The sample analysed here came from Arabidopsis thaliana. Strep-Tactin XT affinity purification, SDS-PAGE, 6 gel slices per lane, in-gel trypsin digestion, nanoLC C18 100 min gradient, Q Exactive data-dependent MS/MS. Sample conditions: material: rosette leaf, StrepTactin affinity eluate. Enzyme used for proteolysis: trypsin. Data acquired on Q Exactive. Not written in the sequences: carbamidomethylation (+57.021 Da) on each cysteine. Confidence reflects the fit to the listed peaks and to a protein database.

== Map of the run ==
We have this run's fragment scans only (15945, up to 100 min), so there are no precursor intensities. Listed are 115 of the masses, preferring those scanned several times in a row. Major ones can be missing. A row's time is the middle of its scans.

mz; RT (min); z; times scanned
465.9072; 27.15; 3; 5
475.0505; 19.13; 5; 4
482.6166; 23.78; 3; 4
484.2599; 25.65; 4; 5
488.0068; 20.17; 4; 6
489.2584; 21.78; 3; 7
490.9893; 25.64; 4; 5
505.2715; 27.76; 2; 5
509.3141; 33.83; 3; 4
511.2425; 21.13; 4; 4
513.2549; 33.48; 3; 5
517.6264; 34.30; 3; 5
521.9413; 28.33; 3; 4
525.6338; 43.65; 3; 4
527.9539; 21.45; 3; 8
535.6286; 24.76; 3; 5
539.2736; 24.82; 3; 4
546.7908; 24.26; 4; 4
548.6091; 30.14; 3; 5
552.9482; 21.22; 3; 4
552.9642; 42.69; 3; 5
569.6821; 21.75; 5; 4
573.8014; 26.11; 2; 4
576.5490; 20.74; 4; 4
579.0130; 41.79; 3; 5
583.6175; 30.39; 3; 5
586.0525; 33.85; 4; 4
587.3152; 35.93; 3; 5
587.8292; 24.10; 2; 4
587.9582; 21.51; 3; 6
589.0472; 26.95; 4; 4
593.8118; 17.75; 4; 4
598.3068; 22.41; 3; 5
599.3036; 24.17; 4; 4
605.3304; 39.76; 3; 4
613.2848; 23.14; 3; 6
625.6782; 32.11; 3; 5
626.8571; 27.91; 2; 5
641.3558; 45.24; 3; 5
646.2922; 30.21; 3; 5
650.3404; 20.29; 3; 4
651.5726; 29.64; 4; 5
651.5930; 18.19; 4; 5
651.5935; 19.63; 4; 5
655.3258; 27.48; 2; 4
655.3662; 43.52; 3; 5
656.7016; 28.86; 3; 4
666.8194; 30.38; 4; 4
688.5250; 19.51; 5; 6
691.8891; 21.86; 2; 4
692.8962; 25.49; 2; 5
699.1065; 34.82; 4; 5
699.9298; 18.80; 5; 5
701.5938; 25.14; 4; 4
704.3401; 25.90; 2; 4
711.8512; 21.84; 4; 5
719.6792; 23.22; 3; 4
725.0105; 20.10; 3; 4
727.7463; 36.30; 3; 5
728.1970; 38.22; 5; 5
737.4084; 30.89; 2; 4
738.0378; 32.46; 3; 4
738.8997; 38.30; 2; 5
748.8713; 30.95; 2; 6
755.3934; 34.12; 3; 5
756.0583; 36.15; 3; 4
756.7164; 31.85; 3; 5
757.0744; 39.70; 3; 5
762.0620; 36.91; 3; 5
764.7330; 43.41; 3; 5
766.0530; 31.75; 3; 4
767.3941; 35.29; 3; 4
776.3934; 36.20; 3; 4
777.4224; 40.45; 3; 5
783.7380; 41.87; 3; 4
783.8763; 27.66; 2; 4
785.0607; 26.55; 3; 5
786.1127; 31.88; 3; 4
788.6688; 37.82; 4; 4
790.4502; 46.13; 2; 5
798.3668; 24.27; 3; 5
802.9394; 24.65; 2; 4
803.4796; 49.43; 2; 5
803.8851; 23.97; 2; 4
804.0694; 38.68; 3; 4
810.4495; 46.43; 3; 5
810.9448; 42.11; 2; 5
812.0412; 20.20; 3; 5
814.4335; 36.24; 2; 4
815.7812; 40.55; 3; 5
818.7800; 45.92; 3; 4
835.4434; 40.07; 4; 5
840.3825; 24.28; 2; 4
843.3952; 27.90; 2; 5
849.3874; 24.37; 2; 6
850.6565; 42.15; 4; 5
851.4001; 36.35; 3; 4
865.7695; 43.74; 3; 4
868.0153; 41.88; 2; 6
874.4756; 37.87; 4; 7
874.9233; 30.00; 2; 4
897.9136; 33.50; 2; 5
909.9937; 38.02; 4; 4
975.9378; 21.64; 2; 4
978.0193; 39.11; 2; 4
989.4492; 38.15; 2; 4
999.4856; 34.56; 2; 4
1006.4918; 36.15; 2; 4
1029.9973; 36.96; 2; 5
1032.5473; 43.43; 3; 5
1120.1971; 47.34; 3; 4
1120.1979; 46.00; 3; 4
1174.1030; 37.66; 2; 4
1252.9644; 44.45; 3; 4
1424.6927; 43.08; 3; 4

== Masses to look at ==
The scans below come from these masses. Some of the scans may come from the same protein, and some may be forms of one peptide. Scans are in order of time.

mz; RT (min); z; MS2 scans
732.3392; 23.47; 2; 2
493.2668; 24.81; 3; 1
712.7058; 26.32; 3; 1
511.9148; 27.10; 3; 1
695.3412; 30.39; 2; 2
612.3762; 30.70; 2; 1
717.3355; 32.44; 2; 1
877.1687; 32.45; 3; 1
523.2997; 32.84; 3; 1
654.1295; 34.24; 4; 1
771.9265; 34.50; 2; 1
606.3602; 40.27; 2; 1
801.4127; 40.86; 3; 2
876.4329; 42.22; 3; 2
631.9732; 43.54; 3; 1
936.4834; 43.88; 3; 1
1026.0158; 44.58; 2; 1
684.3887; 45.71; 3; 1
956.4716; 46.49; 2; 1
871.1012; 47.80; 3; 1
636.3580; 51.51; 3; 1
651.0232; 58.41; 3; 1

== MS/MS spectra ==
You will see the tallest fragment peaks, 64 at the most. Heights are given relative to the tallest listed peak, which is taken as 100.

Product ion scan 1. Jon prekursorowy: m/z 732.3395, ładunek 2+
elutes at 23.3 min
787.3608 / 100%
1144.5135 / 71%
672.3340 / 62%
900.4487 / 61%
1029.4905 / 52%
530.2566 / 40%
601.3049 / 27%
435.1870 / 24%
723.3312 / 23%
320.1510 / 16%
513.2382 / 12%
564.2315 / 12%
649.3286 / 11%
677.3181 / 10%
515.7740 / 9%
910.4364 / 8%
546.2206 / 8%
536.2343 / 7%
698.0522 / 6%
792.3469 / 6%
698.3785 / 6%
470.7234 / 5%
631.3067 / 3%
Fragment assignments: y4 (530.2566), y5 (601.3049), y6 (672.3340), y7 (787.3608), y8 (900.4487), y9 (1029.4905), y10 (1144.5135), b3 (435.1870), b4 (564.2315), b5 (677.3181), b6 (792.3469), y4-NH3 (513.2382), b4-H2O (546.2206), a4 (536.2343), prec-H2O++ (723.3312)
Peptide: (fo)-KYDEIDAAPEER
Reliability: 0.65
Other candidates: K(fo)YDEIDAAPEER, probability 0.25
Protein: Elongation factor Tu, chloroplastic (TUFA, P17745)

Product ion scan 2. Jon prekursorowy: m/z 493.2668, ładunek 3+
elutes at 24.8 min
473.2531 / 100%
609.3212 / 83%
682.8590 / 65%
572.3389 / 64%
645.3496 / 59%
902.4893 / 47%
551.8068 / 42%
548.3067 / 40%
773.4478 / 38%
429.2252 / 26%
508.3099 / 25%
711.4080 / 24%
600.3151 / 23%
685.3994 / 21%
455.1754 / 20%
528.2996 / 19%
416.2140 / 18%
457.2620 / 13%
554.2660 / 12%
Fragment assignments: y5 (645.3496), y6 (773.4478), y7 (902.4893), y9++ (551.8068), y10++ (609.3212), y11++ (682.8590), y10-H2O++ (600.3151), internal KHY (429.2252)
Peptide: LFDTVEKHYGIR
Reliability: 0.99
Protein: 5'-adenylylsulfate reductase 3, chloroplastic (APR3, P92980)

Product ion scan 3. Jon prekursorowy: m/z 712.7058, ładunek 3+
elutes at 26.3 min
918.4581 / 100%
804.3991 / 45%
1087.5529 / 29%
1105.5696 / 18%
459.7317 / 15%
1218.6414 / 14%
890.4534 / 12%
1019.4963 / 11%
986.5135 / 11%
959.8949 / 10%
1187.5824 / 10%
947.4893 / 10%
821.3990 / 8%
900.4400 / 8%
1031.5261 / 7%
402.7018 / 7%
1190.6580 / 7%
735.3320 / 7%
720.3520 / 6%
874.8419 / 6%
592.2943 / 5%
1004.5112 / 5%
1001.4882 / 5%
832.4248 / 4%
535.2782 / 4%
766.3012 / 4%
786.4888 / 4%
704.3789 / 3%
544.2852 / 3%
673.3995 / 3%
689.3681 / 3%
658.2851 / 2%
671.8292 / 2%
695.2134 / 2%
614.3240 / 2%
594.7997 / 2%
Fragment assignments: y6 (592.2943), y7 (720.3520), y8 (821.3990), y9 (918.4581), y9++ (459.7317), y10 (1031.5261), b6 (689.3681), b7 (804.3991), b7++ (402.7018), b9 (1004.5112), b10 (1105.5696), b11 (1218.6414), y16-H2O++ (832.4248), b8-NH3 (900.4400), b9-H2O (986.5135), b10-H2O (1087.5529), b10-H2O++ (544.2852), a11 (1190.6580)
Peptide: LRGQSFDISTLPTQSSSSPK
Reliability: 0.90
Protein: NO-associated protein 1, chloroplastic/mitochondrial (NOA1, Q66GP9)

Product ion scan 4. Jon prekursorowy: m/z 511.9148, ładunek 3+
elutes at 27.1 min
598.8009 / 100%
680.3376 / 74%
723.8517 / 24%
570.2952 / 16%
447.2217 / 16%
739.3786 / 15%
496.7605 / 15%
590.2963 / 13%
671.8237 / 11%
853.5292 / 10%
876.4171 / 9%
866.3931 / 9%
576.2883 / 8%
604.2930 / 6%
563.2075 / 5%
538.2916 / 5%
Fragment assignments: y6++ (447.2217), y7++ (496.7605), y8++ (570.2952), y9++ (598.8009), y10++ (680.3376), y11++ (723.8517), y4-NH3 (576.2883), y6-NH3 (876.4171), y9-NH3++ (590.2963), y10-NH3++ (671.8237)
Peptide: SSYGFVHYFDRR
Reliability: 0.99
Protein: Oligouridylate-binding protein 1C (UBP1C, Q9LJH8) (or a close relative)

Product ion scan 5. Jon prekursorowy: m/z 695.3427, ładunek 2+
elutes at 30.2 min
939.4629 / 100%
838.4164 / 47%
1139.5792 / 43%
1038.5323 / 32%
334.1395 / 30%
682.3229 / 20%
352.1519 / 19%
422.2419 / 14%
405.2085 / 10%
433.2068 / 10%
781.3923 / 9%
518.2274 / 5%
Fragment assignments: y3 (422.2419), y5 (682.3229), y6 (781.3923), y7 (838.4164), y8 (939.4629), y9 (1038.5323), y10 (1139.5792), b3 (352.1519), b3-H2O (334.1395), b4-H2O (433.2068)
Peptide: SYTVTGVEMFQK
Reliability: 0.99
Protein: Elongation factor Tu, chloroplastic (TUFA, P17745)

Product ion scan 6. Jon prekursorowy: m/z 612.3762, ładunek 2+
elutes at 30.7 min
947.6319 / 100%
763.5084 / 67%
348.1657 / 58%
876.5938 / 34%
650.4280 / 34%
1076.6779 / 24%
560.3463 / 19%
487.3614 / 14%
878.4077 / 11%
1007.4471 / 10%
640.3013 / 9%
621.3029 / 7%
Fragment assignments: y4 (487.3614), y5 (650.4280), y6 (763.5084), y7 (876.5938), y8 (947.6319), y9 (1076.6779)
Peptide: FEAIIYVLKK
Reliability: 0.99
Protein: Elongation factor Tu, chloroplastic (TUFA, P17745)

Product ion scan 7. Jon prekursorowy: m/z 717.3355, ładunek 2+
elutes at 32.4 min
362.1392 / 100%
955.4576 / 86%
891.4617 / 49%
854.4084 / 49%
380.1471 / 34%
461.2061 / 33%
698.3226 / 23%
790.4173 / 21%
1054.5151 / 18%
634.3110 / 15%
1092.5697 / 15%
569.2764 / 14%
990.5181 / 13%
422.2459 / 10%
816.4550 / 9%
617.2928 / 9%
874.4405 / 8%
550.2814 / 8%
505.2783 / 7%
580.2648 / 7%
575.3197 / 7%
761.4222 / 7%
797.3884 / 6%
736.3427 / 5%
Fragment assignments: y3 (422.2459), y4 (569.2764), y5 (698.3226), y6 (797.3884), y7 (854.4084), y8 (955.4576), y9 (1054.5151), b3 (380.1471), b5 (580.2648), b7 (736.3427), y4-CH4SO (505.2783), y8-CH4SO (891.4617), b3-H2O (362.1392), b4-H2O (461.2061)
Peptide: (fo)-SYTVTGVEM(ox)FQK
Reliability: 0.75
Other candidates: S(fo)YTVTGVEM(ox)FQK, probability 0.10; SYT(fo)VTGVEM(ox)FQK, probability 0.05
Protein: Elongation factor Tu, chloroplastic (TUFA, P17745)

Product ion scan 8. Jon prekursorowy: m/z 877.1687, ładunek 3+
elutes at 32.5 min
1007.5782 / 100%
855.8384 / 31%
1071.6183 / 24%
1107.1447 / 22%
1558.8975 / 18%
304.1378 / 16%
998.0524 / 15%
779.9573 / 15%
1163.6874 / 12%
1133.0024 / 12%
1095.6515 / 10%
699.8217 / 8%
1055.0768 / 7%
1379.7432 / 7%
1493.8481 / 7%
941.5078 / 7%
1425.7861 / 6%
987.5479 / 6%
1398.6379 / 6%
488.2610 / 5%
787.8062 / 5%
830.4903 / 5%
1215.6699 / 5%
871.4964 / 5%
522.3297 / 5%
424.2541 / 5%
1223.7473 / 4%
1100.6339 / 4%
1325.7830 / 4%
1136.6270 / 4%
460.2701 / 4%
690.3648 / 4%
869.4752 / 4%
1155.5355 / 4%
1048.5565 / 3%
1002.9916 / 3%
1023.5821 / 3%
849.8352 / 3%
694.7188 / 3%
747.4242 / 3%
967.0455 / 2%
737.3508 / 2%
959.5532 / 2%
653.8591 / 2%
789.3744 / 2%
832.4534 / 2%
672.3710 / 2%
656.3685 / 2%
Fragment assignments: y4 (522.3297), y9 (1095.6515), y10 (1223.7473), y13 (1558.8975), y13++ (779.9573), y14++ (830.4903), y18++ (1007.5782), y19++ (1071.6183), y20++ (1107.1447), y21++ (1163.6874), b3 (304.1378), b5 (488.2610), b18++ (941.5078), b19++ (998.0524), b16-H2O++ (832.4534), prec-CH4SO+++ (855.8384), prec-NH3+++ (871.4964)
Peptide: GM(ox)VLAKPGSITPHTKFEAIIYVLK
Reliability: 0.90
Protein: Elongation factor Tu, chloroplastic (TUFA, P17745)

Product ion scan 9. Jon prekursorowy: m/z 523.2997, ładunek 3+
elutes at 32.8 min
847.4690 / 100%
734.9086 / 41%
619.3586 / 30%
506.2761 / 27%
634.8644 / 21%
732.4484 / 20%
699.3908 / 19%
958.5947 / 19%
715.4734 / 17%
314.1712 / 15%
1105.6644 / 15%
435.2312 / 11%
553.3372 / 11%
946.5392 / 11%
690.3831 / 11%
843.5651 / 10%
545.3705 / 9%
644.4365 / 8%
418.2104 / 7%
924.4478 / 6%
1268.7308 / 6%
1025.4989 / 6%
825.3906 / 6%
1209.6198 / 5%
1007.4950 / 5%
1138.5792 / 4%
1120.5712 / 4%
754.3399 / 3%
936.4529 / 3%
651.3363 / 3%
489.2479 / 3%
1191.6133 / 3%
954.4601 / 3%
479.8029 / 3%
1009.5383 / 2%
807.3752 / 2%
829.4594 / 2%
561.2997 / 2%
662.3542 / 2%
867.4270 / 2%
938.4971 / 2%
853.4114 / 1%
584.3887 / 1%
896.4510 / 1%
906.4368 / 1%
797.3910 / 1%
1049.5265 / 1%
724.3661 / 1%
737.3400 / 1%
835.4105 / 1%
Fragment assignments: y5 (545.3705), y6 (644.4365), y7 (715.4734), y8 (843.5651), y9 (958.5947), y9++ (479.8029), y10 (1105.6644), y10++ (553.3372), y11 (1268.7308), y11++ (634.8644), y12++ (699.3908), y13++ (734.9086), b7 (853.4114), b8 (924.4478), y12-H2O++ (690.3831), b7-H2O (835.4105), b8-H2O (906.4368), a8 (896.4510)
Peptide: VAEYFDKAVTIALK
Reliability: 0.99
Protein: Serine hydroxymethyltransferase 1, mitochondrial (SHM1, Q9SZJ5)

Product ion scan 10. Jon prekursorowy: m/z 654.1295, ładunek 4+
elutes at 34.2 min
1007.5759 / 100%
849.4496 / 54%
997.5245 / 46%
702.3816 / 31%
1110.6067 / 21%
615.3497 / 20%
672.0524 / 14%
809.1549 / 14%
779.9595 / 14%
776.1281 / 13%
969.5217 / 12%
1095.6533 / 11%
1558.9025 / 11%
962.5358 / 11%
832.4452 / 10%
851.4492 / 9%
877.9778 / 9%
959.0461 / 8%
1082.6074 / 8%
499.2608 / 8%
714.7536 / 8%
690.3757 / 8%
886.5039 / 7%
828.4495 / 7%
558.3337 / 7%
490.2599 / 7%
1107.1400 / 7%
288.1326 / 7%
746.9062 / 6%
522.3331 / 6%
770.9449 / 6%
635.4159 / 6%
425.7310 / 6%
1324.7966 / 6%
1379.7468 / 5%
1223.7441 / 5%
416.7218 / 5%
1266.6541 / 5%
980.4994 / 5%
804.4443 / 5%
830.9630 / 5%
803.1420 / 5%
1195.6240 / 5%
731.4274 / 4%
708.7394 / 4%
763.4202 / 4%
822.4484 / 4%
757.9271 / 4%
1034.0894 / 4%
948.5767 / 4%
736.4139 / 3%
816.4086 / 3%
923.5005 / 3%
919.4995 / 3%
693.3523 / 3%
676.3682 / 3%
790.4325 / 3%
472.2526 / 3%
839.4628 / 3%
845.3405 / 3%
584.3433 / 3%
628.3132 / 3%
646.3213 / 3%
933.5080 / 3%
Against scan 8, this peptide measures about 16.00 Da lighter. Shared peaks include that scan's y4, y9, y10, y13, y13++, y18++ and y20++. Moved by the same mass, divided by the ion's charge: that scan's b18++ to 933.5080.
Fragment assignments: y4 (522.3331), y5 (635.4159), y8 (948.5767), y9 (1095.6533), y10 (1223.7441), y11 (1324.7966), y12++ (731.4274), y13 (1558.9025), y13++ (779.9595), y17++ (959.0461), y18++ (1007.5759), y18+++ (672.0524), y19+++ (714.7536), y20++ (1107.1400), y21+++ (776.1281), y22+++ (809.1549), b3 (288.1326), b5 (472.2526), b18++ (933.5080), y13-H2O++ (770.9449), b8-H2O (736.4139)
Peptide: GMVLAKPGSITPHTKFEAIIYVLK
Reliability: 0.99
Protein: Elongation factor Tu, chloroplastic (TUFA, P17745)

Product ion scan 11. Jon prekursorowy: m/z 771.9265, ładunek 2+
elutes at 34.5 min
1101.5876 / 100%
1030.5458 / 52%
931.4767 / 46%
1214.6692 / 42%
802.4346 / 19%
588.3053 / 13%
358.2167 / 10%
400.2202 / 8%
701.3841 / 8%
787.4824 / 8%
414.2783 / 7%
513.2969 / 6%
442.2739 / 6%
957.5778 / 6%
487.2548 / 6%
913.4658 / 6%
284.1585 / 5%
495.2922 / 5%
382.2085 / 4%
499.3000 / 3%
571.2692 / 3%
Fragment assignments: y3 (358.2167), y4 (487.2548), y5 (588.3053), y6 (701.3841), y7 (802.4346), y8 (931.4767), y9 (1030.5458), y10 (1101.5876), y11 (1214.6692), b5 (442.2739), b6 (513.2969), y5-NH3 (571.2692), y8-H2O (913.4658), b6-H2O (495.2922)
Peptide: GSALLAVETLTENPK
Reliability: 0.99
Protein: Elongation factor Tu, chloroplastic (TUFA, P17745)

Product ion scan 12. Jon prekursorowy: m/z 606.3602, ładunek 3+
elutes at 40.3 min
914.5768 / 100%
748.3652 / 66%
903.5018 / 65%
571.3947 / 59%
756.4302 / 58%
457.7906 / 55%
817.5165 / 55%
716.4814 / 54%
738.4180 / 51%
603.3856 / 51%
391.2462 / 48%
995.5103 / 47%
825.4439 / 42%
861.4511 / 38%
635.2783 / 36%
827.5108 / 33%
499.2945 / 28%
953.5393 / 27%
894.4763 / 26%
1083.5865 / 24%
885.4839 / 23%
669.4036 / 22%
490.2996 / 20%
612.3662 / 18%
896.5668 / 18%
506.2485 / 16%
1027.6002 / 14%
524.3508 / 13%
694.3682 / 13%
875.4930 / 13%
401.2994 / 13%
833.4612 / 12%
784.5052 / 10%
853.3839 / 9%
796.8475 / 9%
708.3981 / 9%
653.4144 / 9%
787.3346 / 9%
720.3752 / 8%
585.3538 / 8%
Fragment assignments: y4 (490.2996), y5 (603.3856), y6 (716.4814), y7 (817.5165), y8 (914.5768), y8++ (457.7906), b4 (499.2945), b5 (612.3662), b6 (669.4036), b7 (756.4302), b8 (903.5018), y8-H2O (896.5668), b7-H2O (738.4180), b8-H2O (885.4839), b10-H2O (1083.5865), internal PTILV (524.3508)
Peptide: KELQLGSFPTILVFPK
Reliability: 0.99
Protein: 5'-adenylylsulfate reductase 3, chloroplastic (APR3, P92980)
Likely interfering peptide: ARYDEIIKEVSSYLK (3+), giving b5 (635.2783), b6 (748.3652), y7 (825.4439), b7 (861.4511), y8 (953.5393)

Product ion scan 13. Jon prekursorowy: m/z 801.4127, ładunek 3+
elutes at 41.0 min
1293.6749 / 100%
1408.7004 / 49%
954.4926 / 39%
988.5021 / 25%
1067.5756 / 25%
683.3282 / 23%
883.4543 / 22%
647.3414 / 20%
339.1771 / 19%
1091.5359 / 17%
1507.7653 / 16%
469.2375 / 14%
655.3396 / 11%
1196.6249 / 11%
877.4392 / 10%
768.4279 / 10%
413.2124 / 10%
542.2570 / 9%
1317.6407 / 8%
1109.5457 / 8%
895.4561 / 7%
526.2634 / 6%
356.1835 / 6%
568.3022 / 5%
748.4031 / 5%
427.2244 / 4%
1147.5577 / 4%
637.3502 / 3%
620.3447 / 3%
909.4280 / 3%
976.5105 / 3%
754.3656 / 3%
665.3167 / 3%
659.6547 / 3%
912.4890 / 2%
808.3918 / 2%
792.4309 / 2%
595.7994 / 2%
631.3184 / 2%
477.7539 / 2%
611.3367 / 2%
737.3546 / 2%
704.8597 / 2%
Fragment assignments: y3 (413.2124), y4 (542.2570), y5 (655.3396), y6 (768.4279), y7 (883.4543), y8 (954.4926), y8++ (477.7539), y9 (1067.5756), y10 (1196.6249), y11 (1293.6749), y11++ (647.3414), y12 (1408.7004), y12++ (704.8597), y13 (1507.7653), y17++ (988.5021), b4 (427.2244), b8 (895.4561), b10 (1109.5457), y8-NH3++ (469.2375), b6-NH3 (620.3447), b7-H2O (748.4031), b8-H2O (877.4392), b9-H2O (976.5105), b10-H2O (1091.5359), b12-H2O (1317.6407), internal PLEEV (568.3022), internal PLEEVD (683.3282)
Peptide: QLNAPLEEVDPEIADIIEHEK
Reliability: 0.99
Protein: Serine hydroxymethyltransferase 1, mitochondrial (SHM1, Q9SZJ5)

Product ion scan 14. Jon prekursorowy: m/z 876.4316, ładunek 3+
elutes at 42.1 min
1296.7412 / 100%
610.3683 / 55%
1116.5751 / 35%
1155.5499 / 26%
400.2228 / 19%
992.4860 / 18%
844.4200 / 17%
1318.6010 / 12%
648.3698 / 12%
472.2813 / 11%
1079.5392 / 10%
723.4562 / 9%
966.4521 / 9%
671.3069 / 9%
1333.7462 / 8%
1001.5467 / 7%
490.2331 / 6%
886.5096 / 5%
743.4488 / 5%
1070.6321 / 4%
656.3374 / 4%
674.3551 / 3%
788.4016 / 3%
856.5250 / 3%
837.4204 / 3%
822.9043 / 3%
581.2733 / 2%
Fragment assignments: y3 (400.2228), y5 (610.3683), y6 (723.4562), y7 (886.5096), y8 (1001.5467), y9 (1116.5751), y19++ (1155.5499), b5 (674.3551), b6 (837.4204), b7 (966.4521), b8 (1079.5392), b10++ (671.3069), y14-NH3++ (822.9043), b5-H2O (656.3374)
Peptide: W(diox)VDKIYELM(ox)DAVDDYIPIPQR
Reliability: 0.85
Protein: Elongation factor Tu, chloroplastic (TUFA, P17745)

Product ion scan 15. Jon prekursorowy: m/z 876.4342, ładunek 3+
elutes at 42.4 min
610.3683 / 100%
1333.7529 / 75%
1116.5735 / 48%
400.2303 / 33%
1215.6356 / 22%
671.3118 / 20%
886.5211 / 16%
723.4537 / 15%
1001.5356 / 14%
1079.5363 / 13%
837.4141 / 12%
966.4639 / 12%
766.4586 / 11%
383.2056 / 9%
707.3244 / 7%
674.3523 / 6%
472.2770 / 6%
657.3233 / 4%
Same precursor as scan 14 and at about the same time. Recurring here: scan 14's b8, b10++, y3, y5, y6, y7, y8 and y9.
Fragment assignments: y3 (400.2303), y5 (610.3683), y6 (723.4537), y7 (886.5211), y8 (1001.5356), y9 (1116.5735), y10 (1215.6356), b5 (674.3523), b6 (837.4141), b7 (966.4639), b8 (1079.5363), b10++ (671.3118), y3-NH3 (383.2056), b5-NH3 (657.3233)
Peptide: W(diox)VDKIYELM(ox)DAVDDYIPIPQR
Reliability: 0.85
Protein: Elongation factor Tu, chloroplastic (TUFA, P17745)

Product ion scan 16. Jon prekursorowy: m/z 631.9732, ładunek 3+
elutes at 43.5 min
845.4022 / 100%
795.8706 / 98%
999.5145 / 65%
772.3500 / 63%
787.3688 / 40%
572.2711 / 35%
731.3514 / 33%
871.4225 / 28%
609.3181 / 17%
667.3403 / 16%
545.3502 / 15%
Fragment assignments: y4 (572.2711), y6 (772.3500), y7 (871.4225), y8 (999.5145), y10++ (609.3181), y12++ (731.3514), y13++ (795.8706), y14++ (845.4022), y13-NH3++ (787.3688)
Peptide: GFVEEDFAKVAEYFDK
Reliability: 0.99
Protein: Serine hydroxymethyltransferase 1, mitochondrial (SHM1, Q9SZJ5)

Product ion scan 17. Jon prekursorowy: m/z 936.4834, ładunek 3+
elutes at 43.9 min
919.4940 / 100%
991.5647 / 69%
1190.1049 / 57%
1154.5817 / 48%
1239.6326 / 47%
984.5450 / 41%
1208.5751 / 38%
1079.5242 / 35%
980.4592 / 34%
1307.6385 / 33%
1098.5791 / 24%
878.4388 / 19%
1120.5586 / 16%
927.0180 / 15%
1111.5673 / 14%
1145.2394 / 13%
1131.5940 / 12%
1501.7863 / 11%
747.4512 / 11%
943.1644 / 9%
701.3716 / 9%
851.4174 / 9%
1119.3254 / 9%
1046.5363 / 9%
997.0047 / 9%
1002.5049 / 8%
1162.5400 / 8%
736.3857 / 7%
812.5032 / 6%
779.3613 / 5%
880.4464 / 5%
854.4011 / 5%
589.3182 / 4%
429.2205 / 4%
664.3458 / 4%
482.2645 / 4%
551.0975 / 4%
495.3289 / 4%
Fragment assignments: y5 (589.3182), y6 (736.3857), y7 (851.4174), y8 (980.4592), y9 (1079.5242), y10 (1208.5751), y11 (1307.6385), y17++ (997.0047), y18++ (1046.5363), y20++ (1154.5817), y21++ (1190.1049), y22++ (1239.6326), b13++ (701.3716), b5-H2O (482.2645)
Peptide: ESIVASEVTEKLDVVEVEDFEELAK
Reliability: 0.90
Protein: 5'-adenylylsulfate reductase 3, chloroplastic (APR3, P92980)

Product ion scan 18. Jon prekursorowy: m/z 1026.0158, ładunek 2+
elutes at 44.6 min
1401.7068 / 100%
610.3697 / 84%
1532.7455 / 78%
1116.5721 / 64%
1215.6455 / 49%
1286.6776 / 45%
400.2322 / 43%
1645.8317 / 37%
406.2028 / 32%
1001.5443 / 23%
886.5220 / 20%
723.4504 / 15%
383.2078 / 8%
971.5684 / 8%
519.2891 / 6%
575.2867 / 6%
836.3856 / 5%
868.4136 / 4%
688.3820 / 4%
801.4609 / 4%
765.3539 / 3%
Compared with scan 14, this peptide measures about 576.26 Da lighter. Recurring here: that scan's y3, y5, y6, y7, y8 and y9.
Fragment assignments: y3 (400.2322), y5 (610.3697), y6 (723.4504), y7 (886.5220), y8 (1001.5443), y9 (1116.5721), y10 (1215.6455), y11 (1286.6776), y12 (1401.7068), y13 (1532.7455), y14 (1645.8317), b3 (406.2028), b4 (519.2891), b6 (765.3539), b7 (836.3856), y3-NH3 (383.2078)
Peptide: IYELMDAVDDYIPIPQR
Reliability: 0.99
Protein: Elongation factor Tu, chloroplastic (TUFA, P17745)

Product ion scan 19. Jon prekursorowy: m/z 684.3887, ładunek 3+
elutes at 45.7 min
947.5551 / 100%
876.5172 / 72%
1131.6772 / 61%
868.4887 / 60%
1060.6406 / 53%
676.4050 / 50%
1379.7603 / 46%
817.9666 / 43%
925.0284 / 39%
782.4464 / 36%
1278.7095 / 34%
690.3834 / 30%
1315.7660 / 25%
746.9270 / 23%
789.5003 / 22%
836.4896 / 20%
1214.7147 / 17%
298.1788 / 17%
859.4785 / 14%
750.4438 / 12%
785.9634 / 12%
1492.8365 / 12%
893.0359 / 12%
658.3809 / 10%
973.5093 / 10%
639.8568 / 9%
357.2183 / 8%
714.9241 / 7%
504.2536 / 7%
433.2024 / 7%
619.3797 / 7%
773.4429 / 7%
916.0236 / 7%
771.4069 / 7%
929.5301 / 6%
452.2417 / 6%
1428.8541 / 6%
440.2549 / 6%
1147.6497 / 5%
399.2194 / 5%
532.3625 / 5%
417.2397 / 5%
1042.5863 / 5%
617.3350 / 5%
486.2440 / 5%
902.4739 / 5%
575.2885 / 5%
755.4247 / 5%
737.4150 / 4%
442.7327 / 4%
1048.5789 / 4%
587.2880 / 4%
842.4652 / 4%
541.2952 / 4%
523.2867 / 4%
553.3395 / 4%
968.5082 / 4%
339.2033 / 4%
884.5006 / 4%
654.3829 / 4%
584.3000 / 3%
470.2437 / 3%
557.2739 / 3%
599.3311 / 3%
Fragment assignments: y6 (619.3797), y7 (676.4050), y9 (876.5172), y10 (947.5551), y11 (1060.6406), y12 (1131.6772), y13 (1278.7095), y13++ (639.8568), y14 (1379.7603), y14++ (690.3834), y15 (1492.8365), y15++ (746.9270), y16++ (782.4464), y17++ (817.9666), y18++ (868.4887), y19++ (925.0284), b4 (417.2397), b8 (773.4429), y13-CH4SO (1214.7147), y14-CH4SO (1315.7660), y14-CH4SO++ (658.3809), y15-CH4SO (1428.8541), y15-CH4SO++ (714.9241), y16-CH4SO++ (750.4438), y17-CH4SO++ (785.9634), y18-CH4SO++ (836.4896), y19-CH4SO++ (893.0359), y19-H2O++ (916.0236), b3-H2O (298.1788), b6-H2O (541.2952), b7-H2O (654.3829), b9-H2O (902.4739), b10-H2O (973.5093)
Peptide: TTLTAALTM(ox)ALASIGSSVAKK
Reliability: 0.99
Protein: Elongation factor Tu, chloroplastic (TUFA, P17745)

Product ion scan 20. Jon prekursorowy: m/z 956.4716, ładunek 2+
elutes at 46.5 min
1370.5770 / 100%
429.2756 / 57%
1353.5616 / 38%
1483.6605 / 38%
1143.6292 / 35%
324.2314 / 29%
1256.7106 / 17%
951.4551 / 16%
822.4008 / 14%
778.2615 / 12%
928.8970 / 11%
Fragment assignments: y4 (429.2756), b7 (822.4008), b12 (1370.5770), b13 (1483.6605), b8-H2O (951.4551), b12-NH3 (1353.5616)
Peptide: ELLSSYEFNGDDIPIIS
Reliability: 0.60
Protein: Elongation factor Tu, chloroplastic (TUFA, P17745), if the peptide is right

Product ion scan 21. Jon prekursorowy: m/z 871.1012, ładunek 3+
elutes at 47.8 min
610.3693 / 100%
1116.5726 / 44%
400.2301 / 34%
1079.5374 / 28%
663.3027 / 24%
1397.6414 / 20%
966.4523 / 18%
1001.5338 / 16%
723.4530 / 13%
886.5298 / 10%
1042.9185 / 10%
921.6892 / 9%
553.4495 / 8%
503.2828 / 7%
Fragment assignments: y3 (400.2301), y5 (610.3693), y6 (723.4530), y7 (886.5298), y8 (1001.5338), y9 (1116.5726), b7 (966.4523), b8 (1079.5374), b10++ (663.3027)
Peptide: W(diox)VDKIYELMDAVDDYIPIPQR
Reliability: 0.35
Protein: Elongation factor Tu, chloroplastic (TUFA, P17745), if the peptide is right

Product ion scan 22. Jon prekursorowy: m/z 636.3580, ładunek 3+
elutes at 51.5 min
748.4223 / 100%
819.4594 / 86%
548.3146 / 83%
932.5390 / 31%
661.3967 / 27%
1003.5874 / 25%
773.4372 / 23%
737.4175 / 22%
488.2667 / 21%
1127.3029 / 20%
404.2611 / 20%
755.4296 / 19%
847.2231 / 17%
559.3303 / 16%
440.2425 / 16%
Fragment assignments: y6 (548.3146), y7 (661.3967), y8 (748.4223), y9 (819.4594), y10 (932.5390), y11 (1003.5874), b5 (488.2667), b8 (773.4372), b8-H2O (755.4296)
Peptide: TTLTAALTMALASIGSSVAK
Reliability: 0.90
Protein: Elongation factor Tu, chloroplastic (TUFA, P17745)

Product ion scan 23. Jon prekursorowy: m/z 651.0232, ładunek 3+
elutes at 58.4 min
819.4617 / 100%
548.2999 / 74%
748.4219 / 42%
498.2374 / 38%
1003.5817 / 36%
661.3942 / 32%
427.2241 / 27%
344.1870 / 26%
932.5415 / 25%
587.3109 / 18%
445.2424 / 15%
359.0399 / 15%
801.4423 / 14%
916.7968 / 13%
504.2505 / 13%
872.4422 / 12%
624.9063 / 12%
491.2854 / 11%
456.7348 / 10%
Fragment assignments: y5 (491.2854), y6 (548.2999), y7 (661.3942), y8 (748.4219), y9 (819.4617), y10 (932.5415), y11 (1003.5817), b3 (344.1870), b6 (587.3109), b8 (801.4423), b4-H2O (427.2241)
Peptide: (fo)-TTLTAALTM(ox)ALASIGSSVAK
Reliability: 0.45
Other candidates: T(fo)TLTAALTM(ox)ALASIGSSVAK, probability 0.20; TT(fo)LTAALTM(ox)ALASIGSSVAK, probability 0.20; TTLT(fo)AALTM(ox)ALASIGSSVAK, probability 0.05
Protein: Elongation factor Tu, chloroplastic (TUFA, P17745)

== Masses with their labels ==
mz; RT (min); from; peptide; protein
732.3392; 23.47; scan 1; (fo)-KYDEIDAAPEER (site uncertain); TUFA
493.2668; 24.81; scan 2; LFDTVEKHYGIR; APR3
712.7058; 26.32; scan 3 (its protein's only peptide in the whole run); LRGQSFDISTLPTQSSSSPK; NOA1 (rests on one peptide)
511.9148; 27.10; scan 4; SSYGFVHYFDRR; UBP1C (or a close relative)
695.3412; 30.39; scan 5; SYTVTGVEMFQK; TUFA
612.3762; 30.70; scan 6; FEAIIYVLKK; TUFA
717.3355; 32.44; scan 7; (fo)-SYTVTGVEM(ox)FQK (site uncertain); TUFA
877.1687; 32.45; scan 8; GM(ox)VLAKPGSITPHTKFEAIIYVLK; TUFA
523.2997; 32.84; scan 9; VAEYFDKAVTIALK; SHM1
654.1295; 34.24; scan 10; GMVLAKPGSITPHTKFEAIIYVLK; TUFA
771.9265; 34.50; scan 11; GSALLAVETLTENPK; TUFA
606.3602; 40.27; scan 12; KELQLGSFPTILVFPK; APR3
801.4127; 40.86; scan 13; QLNAPLEEVDPEIADIIEHEK; SHM1
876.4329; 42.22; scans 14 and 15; W(diox)VDKIYELM(ox)DAVDDYIPIPQR; TUFA
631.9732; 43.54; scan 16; GFVEEDFAKVAEYFDK; SHM1
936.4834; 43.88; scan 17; ESIVASEVTEKLDVVEVEDFEELAK; APR3
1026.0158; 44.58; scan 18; IYELMDAVDDYIPIPQR; TUFA
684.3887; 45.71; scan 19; TTLTAALTM(ox)ALASIGSSVAKK; TUFA
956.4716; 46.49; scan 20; ELLSSYEFNGDDIPIIS (uncertain); TUFA, if the peptide is right
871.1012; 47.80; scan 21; W(diox)VDKIYELMDAVDDYIPIPQR (only a guess); TUFA, if the peptide is right
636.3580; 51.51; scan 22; TTLTAALTMALASIGSSVAK; TUFA
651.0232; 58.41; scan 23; (fo)-TTLTAALTM(ox)ALASIGSSVAK (site uncertain); TUFA

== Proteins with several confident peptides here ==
- Scans 1, 5, 6, 7, 8, 10, 11, 14, 15, 18, 19, 22 and 23: 9 peptides of Elongation factor Tu, chloroplastic (TUFA, P17745). These scans cover residues 93-124, 240-254, 262-282, 330-341 and 367-391 of its 476 residues. Scans 20 and 21 may belong here too.
- Scans 2, 12 and 17: 3 peptides of 5'-adenylylsulfate reductase 3, chloroplastic (APR3, P92980). These scans cover residues 66-90, 152-163 and 417-432 of its 458 residues.
- Scans 9, 13 and 16: 3 peptides of Serine hydroxymethyltransferase 1, mitochondrial (SHM1, Q9SZJ5). These scans cover residues 50-70 and 440-462 of its 517 residues.